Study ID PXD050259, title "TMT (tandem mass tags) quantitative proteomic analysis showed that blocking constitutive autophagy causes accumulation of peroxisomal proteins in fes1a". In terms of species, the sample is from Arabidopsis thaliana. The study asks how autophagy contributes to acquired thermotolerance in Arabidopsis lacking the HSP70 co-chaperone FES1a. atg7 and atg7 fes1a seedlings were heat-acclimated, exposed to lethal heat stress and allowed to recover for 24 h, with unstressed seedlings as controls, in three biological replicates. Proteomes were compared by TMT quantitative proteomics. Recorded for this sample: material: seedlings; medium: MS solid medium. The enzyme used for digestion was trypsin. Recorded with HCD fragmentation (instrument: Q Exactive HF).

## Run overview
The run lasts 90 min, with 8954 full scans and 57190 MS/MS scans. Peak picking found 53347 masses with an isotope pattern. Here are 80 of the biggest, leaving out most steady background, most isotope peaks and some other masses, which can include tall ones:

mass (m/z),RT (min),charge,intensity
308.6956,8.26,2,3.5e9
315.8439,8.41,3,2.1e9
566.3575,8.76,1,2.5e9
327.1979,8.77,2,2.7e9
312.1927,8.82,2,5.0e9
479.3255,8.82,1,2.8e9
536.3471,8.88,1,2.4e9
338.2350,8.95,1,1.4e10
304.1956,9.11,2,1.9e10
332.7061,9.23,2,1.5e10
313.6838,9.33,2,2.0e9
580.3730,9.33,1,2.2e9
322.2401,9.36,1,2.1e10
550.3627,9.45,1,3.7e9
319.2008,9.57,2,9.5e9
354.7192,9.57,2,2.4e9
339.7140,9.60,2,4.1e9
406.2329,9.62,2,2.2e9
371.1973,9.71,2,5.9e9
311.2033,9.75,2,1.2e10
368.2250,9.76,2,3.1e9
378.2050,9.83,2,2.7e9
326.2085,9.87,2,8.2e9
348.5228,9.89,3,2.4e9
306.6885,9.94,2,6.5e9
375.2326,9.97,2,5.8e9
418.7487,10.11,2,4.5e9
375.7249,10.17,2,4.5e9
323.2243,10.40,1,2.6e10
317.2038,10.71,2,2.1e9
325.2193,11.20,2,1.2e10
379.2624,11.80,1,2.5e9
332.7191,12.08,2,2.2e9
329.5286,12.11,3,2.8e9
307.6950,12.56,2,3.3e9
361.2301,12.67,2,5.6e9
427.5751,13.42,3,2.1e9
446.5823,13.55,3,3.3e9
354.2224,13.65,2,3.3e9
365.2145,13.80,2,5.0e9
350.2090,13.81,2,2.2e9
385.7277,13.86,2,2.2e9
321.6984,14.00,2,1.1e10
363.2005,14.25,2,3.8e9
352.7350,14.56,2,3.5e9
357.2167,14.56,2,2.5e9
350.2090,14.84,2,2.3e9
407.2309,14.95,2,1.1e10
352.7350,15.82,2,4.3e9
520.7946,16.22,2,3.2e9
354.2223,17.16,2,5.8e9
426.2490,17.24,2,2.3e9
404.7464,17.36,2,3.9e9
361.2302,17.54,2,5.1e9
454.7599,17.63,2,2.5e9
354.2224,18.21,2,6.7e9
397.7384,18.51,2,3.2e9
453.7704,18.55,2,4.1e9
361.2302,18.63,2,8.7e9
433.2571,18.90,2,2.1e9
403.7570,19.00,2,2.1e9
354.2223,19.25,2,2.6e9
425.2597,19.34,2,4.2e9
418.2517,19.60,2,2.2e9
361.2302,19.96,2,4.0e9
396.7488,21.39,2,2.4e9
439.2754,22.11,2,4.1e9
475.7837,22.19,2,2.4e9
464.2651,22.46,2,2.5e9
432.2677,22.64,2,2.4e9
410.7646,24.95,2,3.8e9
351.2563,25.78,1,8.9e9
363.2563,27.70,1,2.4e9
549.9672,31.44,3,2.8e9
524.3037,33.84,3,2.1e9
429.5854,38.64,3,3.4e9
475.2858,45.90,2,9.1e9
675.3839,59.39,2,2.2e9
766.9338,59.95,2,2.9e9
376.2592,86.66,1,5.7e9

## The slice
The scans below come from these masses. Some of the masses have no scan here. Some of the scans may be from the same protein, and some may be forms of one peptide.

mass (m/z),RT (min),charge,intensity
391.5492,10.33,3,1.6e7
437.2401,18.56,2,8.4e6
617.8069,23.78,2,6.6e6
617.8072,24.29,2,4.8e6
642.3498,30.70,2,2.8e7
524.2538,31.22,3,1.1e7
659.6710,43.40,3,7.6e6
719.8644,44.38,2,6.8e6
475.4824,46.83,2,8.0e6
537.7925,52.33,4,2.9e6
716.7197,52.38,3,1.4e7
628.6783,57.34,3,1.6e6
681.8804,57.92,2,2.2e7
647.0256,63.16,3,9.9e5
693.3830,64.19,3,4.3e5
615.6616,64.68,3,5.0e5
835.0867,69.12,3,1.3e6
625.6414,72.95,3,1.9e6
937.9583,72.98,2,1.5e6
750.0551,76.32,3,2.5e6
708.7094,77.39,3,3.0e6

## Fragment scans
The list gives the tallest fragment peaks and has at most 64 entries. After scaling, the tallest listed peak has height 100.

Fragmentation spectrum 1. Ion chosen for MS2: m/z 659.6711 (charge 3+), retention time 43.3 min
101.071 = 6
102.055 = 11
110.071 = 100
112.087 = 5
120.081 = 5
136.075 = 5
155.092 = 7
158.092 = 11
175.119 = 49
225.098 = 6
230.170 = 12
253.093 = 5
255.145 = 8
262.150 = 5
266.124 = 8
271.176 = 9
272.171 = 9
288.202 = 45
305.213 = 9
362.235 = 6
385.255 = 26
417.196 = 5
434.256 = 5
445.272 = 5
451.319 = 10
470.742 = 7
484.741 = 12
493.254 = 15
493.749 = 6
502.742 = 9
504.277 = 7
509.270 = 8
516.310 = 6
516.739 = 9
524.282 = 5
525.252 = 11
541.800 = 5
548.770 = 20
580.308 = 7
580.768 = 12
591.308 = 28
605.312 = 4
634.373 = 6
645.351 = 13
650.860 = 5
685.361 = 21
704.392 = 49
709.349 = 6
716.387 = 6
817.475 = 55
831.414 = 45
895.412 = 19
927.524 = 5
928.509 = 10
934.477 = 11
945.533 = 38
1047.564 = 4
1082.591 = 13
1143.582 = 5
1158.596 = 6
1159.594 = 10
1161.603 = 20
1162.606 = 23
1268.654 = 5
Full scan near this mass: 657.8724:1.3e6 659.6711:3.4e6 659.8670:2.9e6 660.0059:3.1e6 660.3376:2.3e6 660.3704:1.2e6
Peak labels:
175.119	y1
288.202	y2
504.277	y4
591.308	y5
704.392	y6
817.475	y7
945.533	y8
1082.591	y9
541.800	y9²⁺
1268.654	y11
362.235	b1
509.270	b2
580.308	b3
709.349	b4
895.412	b6
516.739	b7²⁺
580.768	b8²⁺
158.092	y1-NH3
271.176	y2-NH3
927.524	y8-H2O
928.509	y8-NH3
445.272	b2-CH4SO
516.310	b3-CH4SO
645.351	b4-CH4SO
716.387	b5-CH4SO
831.414	b6-CH4SO
225.098	int DH-CO
253.093	int DH
266.124	int HQ
417.196	int LSSE
101.071	imm(Q)
102.055	imm(E)
110.071	imm(H)
112.087	imm(R-NH3)
305.213	cleaved tag
Peptide matches:
#1 [TMTpro]-GM[Oxidation]AEADHQILSSEIR (prob. 0.99)
From: Indole-3-acetaldehyde oxidase (AAO2, Q7G192)

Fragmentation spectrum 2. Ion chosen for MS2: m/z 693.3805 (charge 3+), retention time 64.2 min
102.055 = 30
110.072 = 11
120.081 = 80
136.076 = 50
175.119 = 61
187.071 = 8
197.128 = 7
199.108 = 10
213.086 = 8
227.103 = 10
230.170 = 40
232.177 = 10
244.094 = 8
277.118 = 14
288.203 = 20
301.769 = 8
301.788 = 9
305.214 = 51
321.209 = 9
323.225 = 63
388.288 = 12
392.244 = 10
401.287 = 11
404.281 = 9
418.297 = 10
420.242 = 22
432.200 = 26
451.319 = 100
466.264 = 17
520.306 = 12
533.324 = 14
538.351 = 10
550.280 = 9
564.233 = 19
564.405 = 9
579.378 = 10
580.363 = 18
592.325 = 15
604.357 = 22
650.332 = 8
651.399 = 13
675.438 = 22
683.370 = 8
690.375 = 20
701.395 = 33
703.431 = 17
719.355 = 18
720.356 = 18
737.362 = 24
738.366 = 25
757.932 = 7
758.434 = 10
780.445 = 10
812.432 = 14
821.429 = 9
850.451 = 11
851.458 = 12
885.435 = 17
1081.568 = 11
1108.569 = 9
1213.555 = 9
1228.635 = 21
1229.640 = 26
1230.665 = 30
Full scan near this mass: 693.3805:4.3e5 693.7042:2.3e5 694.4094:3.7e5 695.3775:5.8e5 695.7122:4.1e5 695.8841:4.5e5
Peak labels:
451.319	y1
580.363	y2
651.399	y3
780.445	y4
392.244	b1
520.306	b2
683.370	b3
885.435	b5
1081.568	b7-H2O
102.055	imm(E)
136.076	imm(Y)
305.214	cleaved tag
Peptide matches:
#1 [TMTpro]-SQYSDLTVVEAEK[TMTpro] with an M+1 precursor (prob. 0.99)
From: Indole-3-acetaldehyde oxidase (AAO2, Q7G192)

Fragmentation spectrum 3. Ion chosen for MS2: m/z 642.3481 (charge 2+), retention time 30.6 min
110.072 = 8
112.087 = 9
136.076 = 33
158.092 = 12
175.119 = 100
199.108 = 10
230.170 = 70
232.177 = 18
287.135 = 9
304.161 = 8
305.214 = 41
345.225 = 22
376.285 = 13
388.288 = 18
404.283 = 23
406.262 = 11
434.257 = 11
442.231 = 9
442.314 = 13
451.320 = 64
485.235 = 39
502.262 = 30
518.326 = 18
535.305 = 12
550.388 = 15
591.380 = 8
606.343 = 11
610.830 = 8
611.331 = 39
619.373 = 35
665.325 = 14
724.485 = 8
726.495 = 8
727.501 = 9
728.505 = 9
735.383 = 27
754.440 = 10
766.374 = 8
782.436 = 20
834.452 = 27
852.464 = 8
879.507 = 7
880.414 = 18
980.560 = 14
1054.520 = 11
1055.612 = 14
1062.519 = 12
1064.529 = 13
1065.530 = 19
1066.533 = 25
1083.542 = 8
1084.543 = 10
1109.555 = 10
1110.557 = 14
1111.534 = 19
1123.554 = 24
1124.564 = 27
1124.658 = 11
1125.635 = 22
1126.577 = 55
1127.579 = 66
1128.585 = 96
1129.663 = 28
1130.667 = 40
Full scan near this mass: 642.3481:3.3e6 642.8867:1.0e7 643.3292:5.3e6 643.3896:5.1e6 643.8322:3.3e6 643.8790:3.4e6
Peak labels:
175.119	y1
304.161	y2
502.262	y4
665.325	y5
766.374	y6
880.414	y7
404.283	b1
518.326	b2
619.373	b3
782.436	b4
158.092	y1-NH3
287.135	y2-NH3
485.235	y4-NH3
376.285	a1
591.380	a3
754.440	a4
112.087	imm(R-NH3)
136.076	imm(Y)
305.214	cleaved tag
Peptide matches:
#1 [TMTpro]-VNTYPTER (prob. 0.99)
From: CRIB domain-containing protein (AN1_LOCUS2799, A0A654EDF1)

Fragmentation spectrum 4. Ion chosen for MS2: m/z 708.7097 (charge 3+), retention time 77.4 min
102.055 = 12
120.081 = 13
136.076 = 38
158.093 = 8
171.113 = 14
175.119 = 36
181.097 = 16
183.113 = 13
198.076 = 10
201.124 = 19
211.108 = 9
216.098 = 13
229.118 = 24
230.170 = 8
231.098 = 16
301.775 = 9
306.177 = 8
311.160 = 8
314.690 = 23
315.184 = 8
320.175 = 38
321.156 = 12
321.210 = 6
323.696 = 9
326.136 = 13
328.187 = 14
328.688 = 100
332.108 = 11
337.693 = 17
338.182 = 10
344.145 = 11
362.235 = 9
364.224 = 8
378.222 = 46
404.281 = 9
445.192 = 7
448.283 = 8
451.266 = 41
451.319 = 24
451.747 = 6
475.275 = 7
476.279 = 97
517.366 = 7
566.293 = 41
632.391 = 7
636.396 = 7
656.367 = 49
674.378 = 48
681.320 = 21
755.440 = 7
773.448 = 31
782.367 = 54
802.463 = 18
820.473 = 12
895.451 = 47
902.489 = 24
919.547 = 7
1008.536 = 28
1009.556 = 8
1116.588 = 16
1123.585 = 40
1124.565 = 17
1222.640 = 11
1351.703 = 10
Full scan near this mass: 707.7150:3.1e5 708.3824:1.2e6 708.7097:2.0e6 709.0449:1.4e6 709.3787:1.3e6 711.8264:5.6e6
Peak labels:
175.119	y1
338.182	y2
451.266	y3
566.293	y4
681.320	y5
782.367	y6
895.451	y7
1008.536	y8
1222.640	y10
362.235	b1
476.279	b2
674.378	b4
773.448	b5
902.489	b6
1116.588	b8
158.093	y1-NH3
321.156	y2-NH3
656.367	b4-H2O
755.440	b5-H2O
448.283	a2
183.113	int TV-H2O
201.124	int TV
211.108	int VE-H2O
229.118	int VE
326.136	int EVD-H2O
328.187	int VEV
332.108	int TDD
344.145	int EVD
445.192	int ITDD
102.055	imm(E)
136.076	imm(Y)
Peptide matches:
#1 [TMTpro]-GNPTVEVDLITDDLYR (prob. 0.99)
From: Enolase 1, chloroplastic (ENO1, Q9C9C4)

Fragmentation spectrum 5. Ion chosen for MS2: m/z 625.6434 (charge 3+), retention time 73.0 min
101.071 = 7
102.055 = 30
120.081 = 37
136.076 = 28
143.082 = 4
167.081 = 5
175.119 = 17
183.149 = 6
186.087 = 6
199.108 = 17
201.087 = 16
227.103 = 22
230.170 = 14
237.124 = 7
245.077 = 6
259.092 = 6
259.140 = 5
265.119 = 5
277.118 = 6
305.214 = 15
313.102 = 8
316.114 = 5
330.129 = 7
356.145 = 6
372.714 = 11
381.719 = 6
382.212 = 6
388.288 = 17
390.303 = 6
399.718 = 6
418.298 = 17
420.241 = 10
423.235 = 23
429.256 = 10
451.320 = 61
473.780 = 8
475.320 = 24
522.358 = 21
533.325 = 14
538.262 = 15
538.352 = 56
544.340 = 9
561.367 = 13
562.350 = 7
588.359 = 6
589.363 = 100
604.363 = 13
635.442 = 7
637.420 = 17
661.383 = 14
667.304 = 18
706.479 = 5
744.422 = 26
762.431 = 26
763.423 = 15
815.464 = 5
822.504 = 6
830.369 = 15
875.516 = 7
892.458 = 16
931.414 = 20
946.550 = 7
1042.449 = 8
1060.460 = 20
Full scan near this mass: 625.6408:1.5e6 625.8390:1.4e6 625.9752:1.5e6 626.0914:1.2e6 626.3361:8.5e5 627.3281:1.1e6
Peak labels:
175.119	y1
423.235	y3
538.262	y4
667.304	y5
830.369	y6
931.414	y7
1060.460	y8
418.298	b1
475.320	b2
589.363	b3
815.464	b5
259.140	y2-NH3
1042.449	y8-H2O
390.303	a1
561.367	a3
356.145	int PEE
102.055	imm(E)
120.081	imm(F)
136.076	imm(Y)
305.214	cleaved tag
Peptide matches:
#1 [TMTpro]-LGNPEETYEDFTR (prob. 0.99)
From: Actin-depolymerizing factor 10 (ADF10, Q9LQ81)

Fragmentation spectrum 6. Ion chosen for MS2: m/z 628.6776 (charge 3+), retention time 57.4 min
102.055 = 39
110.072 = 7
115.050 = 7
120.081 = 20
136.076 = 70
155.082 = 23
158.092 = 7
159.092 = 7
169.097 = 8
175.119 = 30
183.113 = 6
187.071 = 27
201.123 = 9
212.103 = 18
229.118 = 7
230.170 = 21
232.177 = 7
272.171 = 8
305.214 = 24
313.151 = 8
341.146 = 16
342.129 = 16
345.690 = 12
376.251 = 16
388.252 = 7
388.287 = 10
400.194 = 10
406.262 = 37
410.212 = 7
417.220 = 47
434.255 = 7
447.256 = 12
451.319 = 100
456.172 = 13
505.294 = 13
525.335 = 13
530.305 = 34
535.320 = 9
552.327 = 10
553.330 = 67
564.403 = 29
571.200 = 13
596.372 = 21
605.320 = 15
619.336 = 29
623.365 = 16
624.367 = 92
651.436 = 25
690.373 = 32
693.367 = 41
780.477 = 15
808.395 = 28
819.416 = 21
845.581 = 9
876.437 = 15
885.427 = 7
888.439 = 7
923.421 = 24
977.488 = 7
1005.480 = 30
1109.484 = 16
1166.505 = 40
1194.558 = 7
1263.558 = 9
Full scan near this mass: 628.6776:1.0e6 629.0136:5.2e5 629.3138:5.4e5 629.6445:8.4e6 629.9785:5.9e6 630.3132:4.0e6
Peak labels:
451.319	y1
564.403	y2
651.436	y3
780.477	y4
376.251	b1
505.294	b2
619.336	b3
690.373	b4
819.416	b5
876.437	b6
1005.480	b7
977.488	a7
102.055	imm(E)
305.214	cleaved tag
Peptide matches:
#1 [TMTpro]-AENAEGEVESLK[TMTpro] (prob. 0.99)
From: Protein NETWORKED 1D (NET1D, F4HZB5)
Another precursor seems to contribute: [TMTpro]-TFAPGGEDDYLGGQR/3 at m/z 629.65, with y1 175.119, y4 417.220, y5 530.305, b2 553.330, b3 624.367, y6 693.367, y7 808.395, y8 923.421, y10 1109.484, y11 1166.505, b9 1194.558, y12 1263.558

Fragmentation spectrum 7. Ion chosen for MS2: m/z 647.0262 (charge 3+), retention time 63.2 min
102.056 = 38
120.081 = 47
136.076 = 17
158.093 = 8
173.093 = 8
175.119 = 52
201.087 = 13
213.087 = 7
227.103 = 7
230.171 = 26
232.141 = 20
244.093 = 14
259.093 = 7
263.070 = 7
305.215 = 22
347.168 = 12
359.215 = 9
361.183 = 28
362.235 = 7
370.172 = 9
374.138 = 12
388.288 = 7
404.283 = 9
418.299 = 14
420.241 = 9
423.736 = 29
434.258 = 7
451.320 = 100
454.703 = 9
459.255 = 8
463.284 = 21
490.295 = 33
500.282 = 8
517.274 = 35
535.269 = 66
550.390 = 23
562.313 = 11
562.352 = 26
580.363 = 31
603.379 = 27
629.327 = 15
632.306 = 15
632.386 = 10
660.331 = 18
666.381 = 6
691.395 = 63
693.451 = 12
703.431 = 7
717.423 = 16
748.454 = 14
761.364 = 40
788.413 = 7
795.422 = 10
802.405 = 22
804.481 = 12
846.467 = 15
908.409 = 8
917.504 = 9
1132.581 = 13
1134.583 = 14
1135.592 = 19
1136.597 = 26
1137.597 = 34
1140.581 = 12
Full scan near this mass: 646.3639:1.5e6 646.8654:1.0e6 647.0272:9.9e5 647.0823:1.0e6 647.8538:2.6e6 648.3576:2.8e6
Peak labels:
451.320	y1
580.363	y2
693.451	y3
362.235	b1
490.295	b2
603.379	b3
717.423	b4
846.467	b5
917.504	b6
562.352	y2-H2O
660.331	y9-NH3²⁺
102.056	imm(E)
305.215	cleaved tag
Peptide matches:
#1 [TMTpro]-GQINEAEEALEK[TMTpro] (prob. 0.99)
From: Protein NETWORKED 1D (NET1D, F4HZB5)

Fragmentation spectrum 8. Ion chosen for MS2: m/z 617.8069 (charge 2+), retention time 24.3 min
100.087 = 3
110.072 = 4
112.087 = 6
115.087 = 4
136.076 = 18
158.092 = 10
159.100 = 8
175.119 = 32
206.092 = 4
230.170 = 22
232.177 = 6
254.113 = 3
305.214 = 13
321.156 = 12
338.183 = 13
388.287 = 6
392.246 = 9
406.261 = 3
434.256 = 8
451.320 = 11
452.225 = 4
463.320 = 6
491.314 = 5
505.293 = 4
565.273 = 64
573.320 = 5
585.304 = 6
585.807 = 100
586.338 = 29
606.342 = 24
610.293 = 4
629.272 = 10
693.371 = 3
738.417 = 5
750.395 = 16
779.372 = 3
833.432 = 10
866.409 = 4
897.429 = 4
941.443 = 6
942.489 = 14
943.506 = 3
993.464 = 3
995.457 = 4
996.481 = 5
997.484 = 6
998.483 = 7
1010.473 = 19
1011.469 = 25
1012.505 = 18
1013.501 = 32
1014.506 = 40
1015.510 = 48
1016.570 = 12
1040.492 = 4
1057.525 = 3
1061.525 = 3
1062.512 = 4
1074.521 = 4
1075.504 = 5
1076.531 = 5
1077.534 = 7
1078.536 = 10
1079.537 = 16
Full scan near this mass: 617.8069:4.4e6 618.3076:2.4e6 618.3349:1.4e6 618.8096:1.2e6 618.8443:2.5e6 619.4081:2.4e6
Peak labels:
175.119	y1
338.183	y2
629.272	y5
392.246	b1
491.314	b2
606.342	b3
693.371	b4
750.395	b5
897.429	b6
158.092	y1-NH3
321.156	y2-NH3
565.273	y5-CH4SO
779.372	y7-CH4SO
833.432	b6-CH4SO
463.320	a2
585.807	p-CH4SO²⁺
112.087	imm(R-NH3)
136.076	imm(Y)
305.214	cleaved tag
Peptide matches:
#1 [TMTpro]-SVDSGM[Oxidation]YR (prob. 0.99)
From: Indole-3-acetaldehyde oxidase (AAO2, Q7G192)

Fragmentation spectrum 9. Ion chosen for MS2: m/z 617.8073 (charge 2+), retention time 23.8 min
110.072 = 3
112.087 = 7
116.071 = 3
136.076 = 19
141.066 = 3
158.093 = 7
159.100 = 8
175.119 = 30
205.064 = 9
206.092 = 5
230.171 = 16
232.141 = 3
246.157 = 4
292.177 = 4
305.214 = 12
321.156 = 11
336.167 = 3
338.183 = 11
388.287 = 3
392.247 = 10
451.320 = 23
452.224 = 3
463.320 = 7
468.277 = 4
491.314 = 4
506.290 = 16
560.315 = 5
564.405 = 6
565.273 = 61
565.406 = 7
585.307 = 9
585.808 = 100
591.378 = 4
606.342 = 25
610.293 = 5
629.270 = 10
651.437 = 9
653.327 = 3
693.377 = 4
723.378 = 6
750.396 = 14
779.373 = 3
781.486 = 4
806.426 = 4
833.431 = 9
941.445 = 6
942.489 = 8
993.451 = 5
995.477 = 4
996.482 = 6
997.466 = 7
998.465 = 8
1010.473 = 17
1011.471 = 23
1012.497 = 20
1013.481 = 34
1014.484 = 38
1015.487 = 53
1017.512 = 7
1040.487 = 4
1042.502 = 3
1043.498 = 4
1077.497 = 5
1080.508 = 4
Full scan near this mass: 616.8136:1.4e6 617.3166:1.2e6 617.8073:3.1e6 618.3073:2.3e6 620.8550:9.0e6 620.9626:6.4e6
The same precursor as scan 8. Shared peaks include scan 8's b1, b2, b3, b4, b5, y1, y2 and y5.
Peak labels:
175.119	y1
338.183	y2
629.270	y5
392.247	b1
491.314	b2
606.342	b3
693.377	b4
750.396	b5
158.093	y1-NH3
321.156	y2-NH3
565.273	y5-CH4SO
779.373	y7-CH4SO
833.431	b6-CH4SO
463.320	a2
585.808	p-CH4SO²⁺
112.087	imm(R-NH3)
136.076	imm(Y)
305.214	cleaved tag
Peptide matches:
#1 [TMTpro]-SVDSGM[Oxidation]YR (prob. 0.99)
From: Indole-3-acetaldehyde oxidase (AAO2, Q7G192)

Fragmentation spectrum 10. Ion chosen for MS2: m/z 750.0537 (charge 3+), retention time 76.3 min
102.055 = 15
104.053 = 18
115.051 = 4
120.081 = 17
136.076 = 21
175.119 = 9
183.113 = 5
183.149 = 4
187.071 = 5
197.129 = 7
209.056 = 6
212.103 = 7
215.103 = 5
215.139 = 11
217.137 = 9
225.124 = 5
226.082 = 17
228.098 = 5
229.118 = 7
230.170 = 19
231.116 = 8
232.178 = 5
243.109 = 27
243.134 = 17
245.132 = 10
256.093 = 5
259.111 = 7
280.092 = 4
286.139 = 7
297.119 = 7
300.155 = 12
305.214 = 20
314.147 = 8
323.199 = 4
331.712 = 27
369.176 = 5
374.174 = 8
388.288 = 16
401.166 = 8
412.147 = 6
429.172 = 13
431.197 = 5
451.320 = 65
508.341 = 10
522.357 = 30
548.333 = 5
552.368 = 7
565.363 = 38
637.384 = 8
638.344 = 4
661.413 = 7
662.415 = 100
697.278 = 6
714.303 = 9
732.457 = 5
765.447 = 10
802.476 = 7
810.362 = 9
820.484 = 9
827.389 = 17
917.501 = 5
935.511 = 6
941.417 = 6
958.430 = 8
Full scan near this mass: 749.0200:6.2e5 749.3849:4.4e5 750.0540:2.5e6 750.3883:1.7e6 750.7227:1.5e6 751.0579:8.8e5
Peak labels:
451.320	y1
565.363	y2
662.415	y3
331.712	y3²⁺
820.484	y5
935.511	y6
243.109	b2
314.147	b3
429.172	b4
714.303	b7
827.389	b8
958.430	b9
548.333	y2-NH3
323.199	y3-NH3²⁺
802.476	y5-H2O
917.501	y6-H2O
226.082	b2-NH3
297.119	b3-NH3
412.147	b4-NH3
697.278	b7-NH3
810.362	b8-NH3
187.071	int AD
212.103	int PN
215.103	int DV
215.139	int LE-CO
217.137	int LM-CO
225.124	int LE-H2O
229.118	int LD
243.134	int LE
245.132	int LM
286.139	int ADV
300.155	int DAL
374.174	int MLE
401.166	int ADVD
431.197	int DALM
102.055	imm(E)
104.053	imm(M)
305.214	cleaved tag
Peptide matches:
#1 NQADVDALMLELDGTPNK[TMTpro] (prob. 0.99)
From: Enolase 1, chloroplastic (ENO1, Q9C9C4)

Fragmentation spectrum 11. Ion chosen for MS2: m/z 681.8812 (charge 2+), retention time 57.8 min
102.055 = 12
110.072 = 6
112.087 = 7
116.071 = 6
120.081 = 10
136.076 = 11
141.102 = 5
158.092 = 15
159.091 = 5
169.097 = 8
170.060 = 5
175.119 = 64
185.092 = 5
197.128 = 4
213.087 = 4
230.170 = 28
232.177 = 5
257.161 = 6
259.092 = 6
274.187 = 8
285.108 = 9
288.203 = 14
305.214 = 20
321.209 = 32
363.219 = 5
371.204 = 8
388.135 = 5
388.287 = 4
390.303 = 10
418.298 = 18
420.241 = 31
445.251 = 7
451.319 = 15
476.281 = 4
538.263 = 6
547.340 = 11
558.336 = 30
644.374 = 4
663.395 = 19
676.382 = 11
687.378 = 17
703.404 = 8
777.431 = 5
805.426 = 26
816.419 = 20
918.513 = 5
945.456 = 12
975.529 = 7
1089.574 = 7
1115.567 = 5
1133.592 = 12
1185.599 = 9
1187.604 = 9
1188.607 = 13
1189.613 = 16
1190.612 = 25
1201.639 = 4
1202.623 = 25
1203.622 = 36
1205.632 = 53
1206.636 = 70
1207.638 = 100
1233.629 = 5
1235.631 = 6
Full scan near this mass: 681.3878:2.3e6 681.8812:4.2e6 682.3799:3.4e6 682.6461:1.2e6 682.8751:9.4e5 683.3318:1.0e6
Peak labels:
175.119	y1
274.187	y2
445.251	y4
558.336	y5
687.378	y6
816.419	y7
945.456	y8
418.298	b1
547.340	b2
676.382	b3
805.426	b4
918.513	b5
975.529	b6
1089.574	b7
158.092	y1-NH3
257.161	y2-NH3
371.204	y3-NH3
390.303	a1
777.431	a4
388.135	int EEE
102.055	imm(E)
112.087	imm(R-NH3)
305.214	cleaved tag
Peptide matches:
#1 [TMTpro]-IEEELGNVR (prob. 0.99)
From: Enolase 1, chloroplastic (ENO1, Q9C9C4)

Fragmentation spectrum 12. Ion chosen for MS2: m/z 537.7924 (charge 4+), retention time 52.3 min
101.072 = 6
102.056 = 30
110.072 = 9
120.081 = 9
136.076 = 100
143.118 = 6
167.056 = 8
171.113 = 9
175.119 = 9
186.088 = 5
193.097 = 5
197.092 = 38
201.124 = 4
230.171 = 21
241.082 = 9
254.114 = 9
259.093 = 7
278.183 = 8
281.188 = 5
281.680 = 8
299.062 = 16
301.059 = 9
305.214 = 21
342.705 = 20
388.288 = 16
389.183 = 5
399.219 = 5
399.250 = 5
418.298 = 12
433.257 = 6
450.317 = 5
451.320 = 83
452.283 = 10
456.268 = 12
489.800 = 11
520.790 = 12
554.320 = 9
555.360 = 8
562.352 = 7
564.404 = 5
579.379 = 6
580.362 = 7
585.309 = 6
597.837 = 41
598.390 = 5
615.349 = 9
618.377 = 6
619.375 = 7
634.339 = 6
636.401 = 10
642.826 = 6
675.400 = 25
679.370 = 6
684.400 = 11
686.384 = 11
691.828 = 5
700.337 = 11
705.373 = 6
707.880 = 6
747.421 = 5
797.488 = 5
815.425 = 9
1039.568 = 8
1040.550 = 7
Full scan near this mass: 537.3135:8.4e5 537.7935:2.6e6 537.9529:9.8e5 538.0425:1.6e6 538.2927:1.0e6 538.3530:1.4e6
Peak labels:
451.320	y1
579.379	y2
636.401	y3
418.298	b1
555.360	b2
278.183	b2²⁺
684.400	b3
342.705	b3²⁺
797.488	b4
399.250	b4²⁺
456.268	b5²⁺
520.790	b6²⁺
585.309	b7²⁺
642.826	b8²⁺
700.337	b9²⁺
562.352	y2-NH3
281.680	y2-NH3²⁺
619.375	y3-NH3
691.828	b9-NH3²⁺
101.072	imm(Q)
102.056	imm(E)
110.072	imm(H)
305.214	cleaved tag
Peptide matches:
#1 [TMTpro]-LHELNEEDDLGQK[TMTpro] (prob. 0.99)
From: Protein REDUCED CHLOROPLAST COVERAGE 3 (REC3, F4HZK4)

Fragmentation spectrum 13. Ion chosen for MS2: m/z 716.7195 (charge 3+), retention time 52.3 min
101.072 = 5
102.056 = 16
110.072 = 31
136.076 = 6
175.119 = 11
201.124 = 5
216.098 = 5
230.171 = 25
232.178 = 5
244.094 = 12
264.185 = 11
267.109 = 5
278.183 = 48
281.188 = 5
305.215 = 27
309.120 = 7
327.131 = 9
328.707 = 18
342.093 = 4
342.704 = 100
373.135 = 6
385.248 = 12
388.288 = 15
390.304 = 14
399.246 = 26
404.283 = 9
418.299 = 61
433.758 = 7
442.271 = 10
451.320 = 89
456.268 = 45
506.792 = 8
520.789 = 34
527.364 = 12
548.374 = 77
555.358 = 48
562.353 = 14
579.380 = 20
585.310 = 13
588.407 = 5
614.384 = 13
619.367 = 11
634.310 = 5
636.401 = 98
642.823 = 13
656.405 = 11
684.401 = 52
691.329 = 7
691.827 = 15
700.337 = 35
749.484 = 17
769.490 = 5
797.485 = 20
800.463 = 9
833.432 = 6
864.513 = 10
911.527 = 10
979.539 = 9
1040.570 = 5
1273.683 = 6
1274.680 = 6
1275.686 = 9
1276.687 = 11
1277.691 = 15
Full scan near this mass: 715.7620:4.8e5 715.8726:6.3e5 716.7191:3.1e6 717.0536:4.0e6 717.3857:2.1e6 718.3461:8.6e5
The same neutral mass as scan 12, at another charge and at about the same time. Recurring here: that scan's b5²⁺, b6²⁺, b7²⁺, b8²⁺, b9²⁺, y1, y2 and y3.
Peak labels:
451.320	y1
579.380	y2
636.401	y3
749.484	y4
864.513	y5
979.539	y6
418.299	b1
555.358	b2
278.183	b2²⁺
684.401	b3
342.704	b3²⁺
797.485	b4
399.246	b4²⁺
911.527	b5
456.268	b5²⁺
1040.570	b6
520.789	b6²⁺
585.310	b7²⁺
642.823	b8²⁺
700.337	b9²⁺
562.353	y2-NH3
634.310	b8-NH3²⁺
691.329	b9-H2O²⁺
691.827	b9-NH3²⁺
390.304	a1
527.364	a2
656.405	a3
769.490	a4
216.098	int NE-CO
244.094	int NE
267.109	int HE
373.135	int NEE
101.072	imm(Q)
102.056	imm(E)
110.072	imm(H)
305.215	cleaved tag
Peptide matches:
#1 [TMTpro]-LHELNEEDDLGQK[TMTpro] (prob. 0.99)
From: Protein REDUCED CHLOROPLAST COVERAGE 3 (REC3, F4HZK4)

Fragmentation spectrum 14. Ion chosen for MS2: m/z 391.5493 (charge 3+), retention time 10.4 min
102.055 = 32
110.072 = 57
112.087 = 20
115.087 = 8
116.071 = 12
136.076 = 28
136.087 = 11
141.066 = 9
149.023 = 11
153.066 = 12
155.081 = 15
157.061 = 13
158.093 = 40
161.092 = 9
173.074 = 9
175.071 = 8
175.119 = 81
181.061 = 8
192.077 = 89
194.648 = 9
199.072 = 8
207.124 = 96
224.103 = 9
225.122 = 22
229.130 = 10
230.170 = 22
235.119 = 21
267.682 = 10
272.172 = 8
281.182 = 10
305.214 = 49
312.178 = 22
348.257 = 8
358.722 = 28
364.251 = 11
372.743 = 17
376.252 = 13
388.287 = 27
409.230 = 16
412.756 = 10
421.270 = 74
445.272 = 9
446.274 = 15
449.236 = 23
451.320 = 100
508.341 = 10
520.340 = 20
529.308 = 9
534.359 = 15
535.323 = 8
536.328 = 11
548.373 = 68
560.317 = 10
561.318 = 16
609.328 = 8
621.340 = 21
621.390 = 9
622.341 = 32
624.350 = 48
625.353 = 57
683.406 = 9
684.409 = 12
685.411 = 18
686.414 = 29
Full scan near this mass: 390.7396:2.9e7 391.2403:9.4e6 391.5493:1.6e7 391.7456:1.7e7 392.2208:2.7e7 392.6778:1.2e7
Peak labels:
451.320	y1
372.743	y3²⁺
421.270	y4²⁺
281.182	y4³⁺
412.756	y4-NH3²⁺
199.072	b2-H2O
102.055	a1
110.072	imm(H)
112.087	imm(R-NH3)
305.214	cleaved tag
Peptide matches:
#1 [Acetyl]-SSDPHRK[TMTpro] (prob. 0.95)
From: UDP-glycosyltransferase 73B3 (UGT73B3, Q8W491)

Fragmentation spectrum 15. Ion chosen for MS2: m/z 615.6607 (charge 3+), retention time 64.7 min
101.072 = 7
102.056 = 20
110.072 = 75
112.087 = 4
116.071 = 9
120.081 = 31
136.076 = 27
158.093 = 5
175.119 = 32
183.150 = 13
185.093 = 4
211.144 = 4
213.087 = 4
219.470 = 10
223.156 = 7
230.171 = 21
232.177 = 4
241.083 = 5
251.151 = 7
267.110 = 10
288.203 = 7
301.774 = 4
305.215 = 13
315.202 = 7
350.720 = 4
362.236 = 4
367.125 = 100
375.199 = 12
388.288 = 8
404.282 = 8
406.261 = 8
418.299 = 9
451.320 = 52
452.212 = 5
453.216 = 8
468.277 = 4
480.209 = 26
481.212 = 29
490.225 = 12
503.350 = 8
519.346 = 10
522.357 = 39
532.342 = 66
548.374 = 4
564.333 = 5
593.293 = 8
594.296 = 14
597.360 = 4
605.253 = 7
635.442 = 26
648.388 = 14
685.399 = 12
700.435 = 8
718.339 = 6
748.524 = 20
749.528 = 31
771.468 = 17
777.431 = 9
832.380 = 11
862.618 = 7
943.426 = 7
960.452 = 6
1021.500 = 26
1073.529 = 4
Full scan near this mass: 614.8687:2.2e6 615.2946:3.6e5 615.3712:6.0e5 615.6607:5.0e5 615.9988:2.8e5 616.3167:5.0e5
Peak labels:
175.119	y1
375.199	y3
490.225	y4
605.253	y5
718.339	y6
832.380	y7
1073.529	y9
418.299	b1
532.342	b2
700.435	b4
771.468	b5
158.093	y1-NH3
101.072	imm(Q)
102.056	imm(E)
112.087	imm(R-NH3)
305.215	cleaved tag
Peptide matches:
#1 [TMTpro]-LNPAAIQNIDDAER with an M+1 precursor (prob. 0.60)
#2 [TMTpro]-LNPAAIQ[Deamidated]NIDDAER (prob. 0.20)
#3 [TMTpro]-LNPAAIQN[Deamidated]IDDAER (prob. 0.05)
The 1 Da shift has two readings: isotope or deamidation.
From: hypothetical protein (AT9943_LOCUS10295, A0A7G2EIX0)

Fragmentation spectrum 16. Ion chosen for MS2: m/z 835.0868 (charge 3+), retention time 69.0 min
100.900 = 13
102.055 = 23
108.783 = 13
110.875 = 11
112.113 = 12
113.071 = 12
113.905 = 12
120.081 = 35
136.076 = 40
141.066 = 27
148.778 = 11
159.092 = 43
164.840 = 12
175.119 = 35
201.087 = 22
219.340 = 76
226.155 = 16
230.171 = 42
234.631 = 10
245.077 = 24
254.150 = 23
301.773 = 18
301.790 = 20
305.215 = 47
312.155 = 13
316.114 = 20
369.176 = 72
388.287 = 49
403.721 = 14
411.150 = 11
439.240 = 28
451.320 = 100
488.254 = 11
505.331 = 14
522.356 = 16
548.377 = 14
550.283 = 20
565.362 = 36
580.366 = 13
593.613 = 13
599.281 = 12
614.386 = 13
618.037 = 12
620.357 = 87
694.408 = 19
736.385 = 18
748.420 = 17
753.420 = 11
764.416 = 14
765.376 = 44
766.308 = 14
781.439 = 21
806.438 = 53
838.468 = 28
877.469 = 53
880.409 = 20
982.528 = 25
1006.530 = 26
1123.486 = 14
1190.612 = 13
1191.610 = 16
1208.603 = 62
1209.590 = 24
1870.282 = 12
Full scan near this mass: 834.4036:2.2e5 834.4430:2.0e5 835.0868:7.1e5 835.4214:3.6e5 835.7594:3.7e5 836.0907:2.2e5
Peak labels:
451.320	y1
565.362	y2
694.408	y3
781.439	y4
838.468	y5
982.528	y7
505.331	b2
620.357	b3
806.438	b4
877.469	b5
1006.530	b6
764.416	y4-NH3
102.055	imm(E)
159.092	imm(W)
305.215	cleaved tag
Peptide matches:
#1 [TMTpro]-SIDWAESDVVDGSGSENK[TMTpro] (prob. 0.99)
From: hypothetical protein (AT9943_LOCUS10295, A0A7G2EIX0)

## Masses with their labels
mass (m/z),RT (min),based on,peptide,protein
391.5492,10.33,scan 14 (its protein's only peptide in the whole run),[Acetyl]-SSDPHRK[TMTpro],UGT73B3 (rests on one peptide)
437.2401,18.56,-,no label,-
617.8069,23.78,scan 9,[TMTpro]-SVDSGM[Oxidation]YR,AAO2
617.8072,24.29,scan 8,[TMTpro]-SVDSGM[Oxidation]YR,AAO2
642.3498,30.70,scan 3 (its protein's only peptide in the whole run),[TMTpro]-VNTYPTER,CRIB domain-containing protein (A0A654EDF1) (rests on one peptide)
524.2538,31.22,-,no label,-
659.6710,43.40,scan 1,[TMTpro]-GM[Oxidation]AEADHQILSSEIR,AAO2
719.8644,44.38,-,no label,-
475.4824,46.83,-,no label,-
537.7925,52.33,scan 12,[TMTpro]-LHELNEEDDLGQK[TMTpro],REC3
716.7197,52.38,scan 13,[TMTpro]-LHELNEEDDLGQK[TMTpro],REC3
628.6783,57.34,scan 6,[TMTpro]-AENAEGEVESLK[TMTpro],NET1D
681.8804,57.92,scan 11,[TMTpro]-IEEELGNVR,ENO1
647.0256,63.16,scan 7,[TMTpro]-GQINEAEEALEK[TMTpro],NET1D
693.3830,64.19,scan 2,[TMTpro]-SQYSDLTVVEAEK[TMTpro] with an M+1 precursor,AAO2
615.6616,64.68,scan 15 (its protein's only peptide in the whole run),[TMTpro]-LNPAAIQNIDDAER with an M+1 precursor (uncertain),hypothetical protein (A0A7G2EIX0) (rests on one peptide)
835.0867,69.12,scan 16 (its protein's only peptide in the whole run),[TMTpro]-SIDWAESDVVDGSGSENK[TMTpro],hypothetical protein (A0A7G2EIX0) (rests on one peptide)
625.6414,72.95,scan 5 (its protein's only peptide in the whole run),[TMTpro]-LGNPEETYEDFTR,ADF10 (rests on one peptide)
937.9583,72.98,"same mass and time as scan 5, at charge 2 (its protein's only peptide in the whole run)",[TMTpro]-LGNPEETYEDFTR,ADF10 (rests on one peptide)
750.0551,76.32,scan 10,NQADVDALMLELDGTPNK[TMTpro],ENO1
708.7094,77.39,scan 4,[TMTpro]-GNPTVEVDLITDDLYR,ENO1

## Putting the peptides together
- Scans 1, 2, 8 and 9: 3 peptides of Indole-3-acetaldehyde oxidase (AAO2, Q7G192). These scans cover residues 133-145, 214-221 and 713-727 of its 1321 residues.
- Scans 4, 10 and 11: 3 peptides of Enolase 1, chloroplastic (ENO1, Q9C9C4). These scans cover residues 64-79, 131-148 and 460-468 of its 477 residues.
- Scans 6 and 7: 2 peptides of Protein NETWORKED 1D (NET1D, F4HZB5). These scans cover residues 376-387 and 1602-1613 of its 1733 residues.
- Scans 15 and 16: 2 peptides of hypothetical protein (AT9943_LOCUS10295, A0A7G2EIX0). These scans cover residues 2992-3005 and 3030-3047 of its 3277 residues.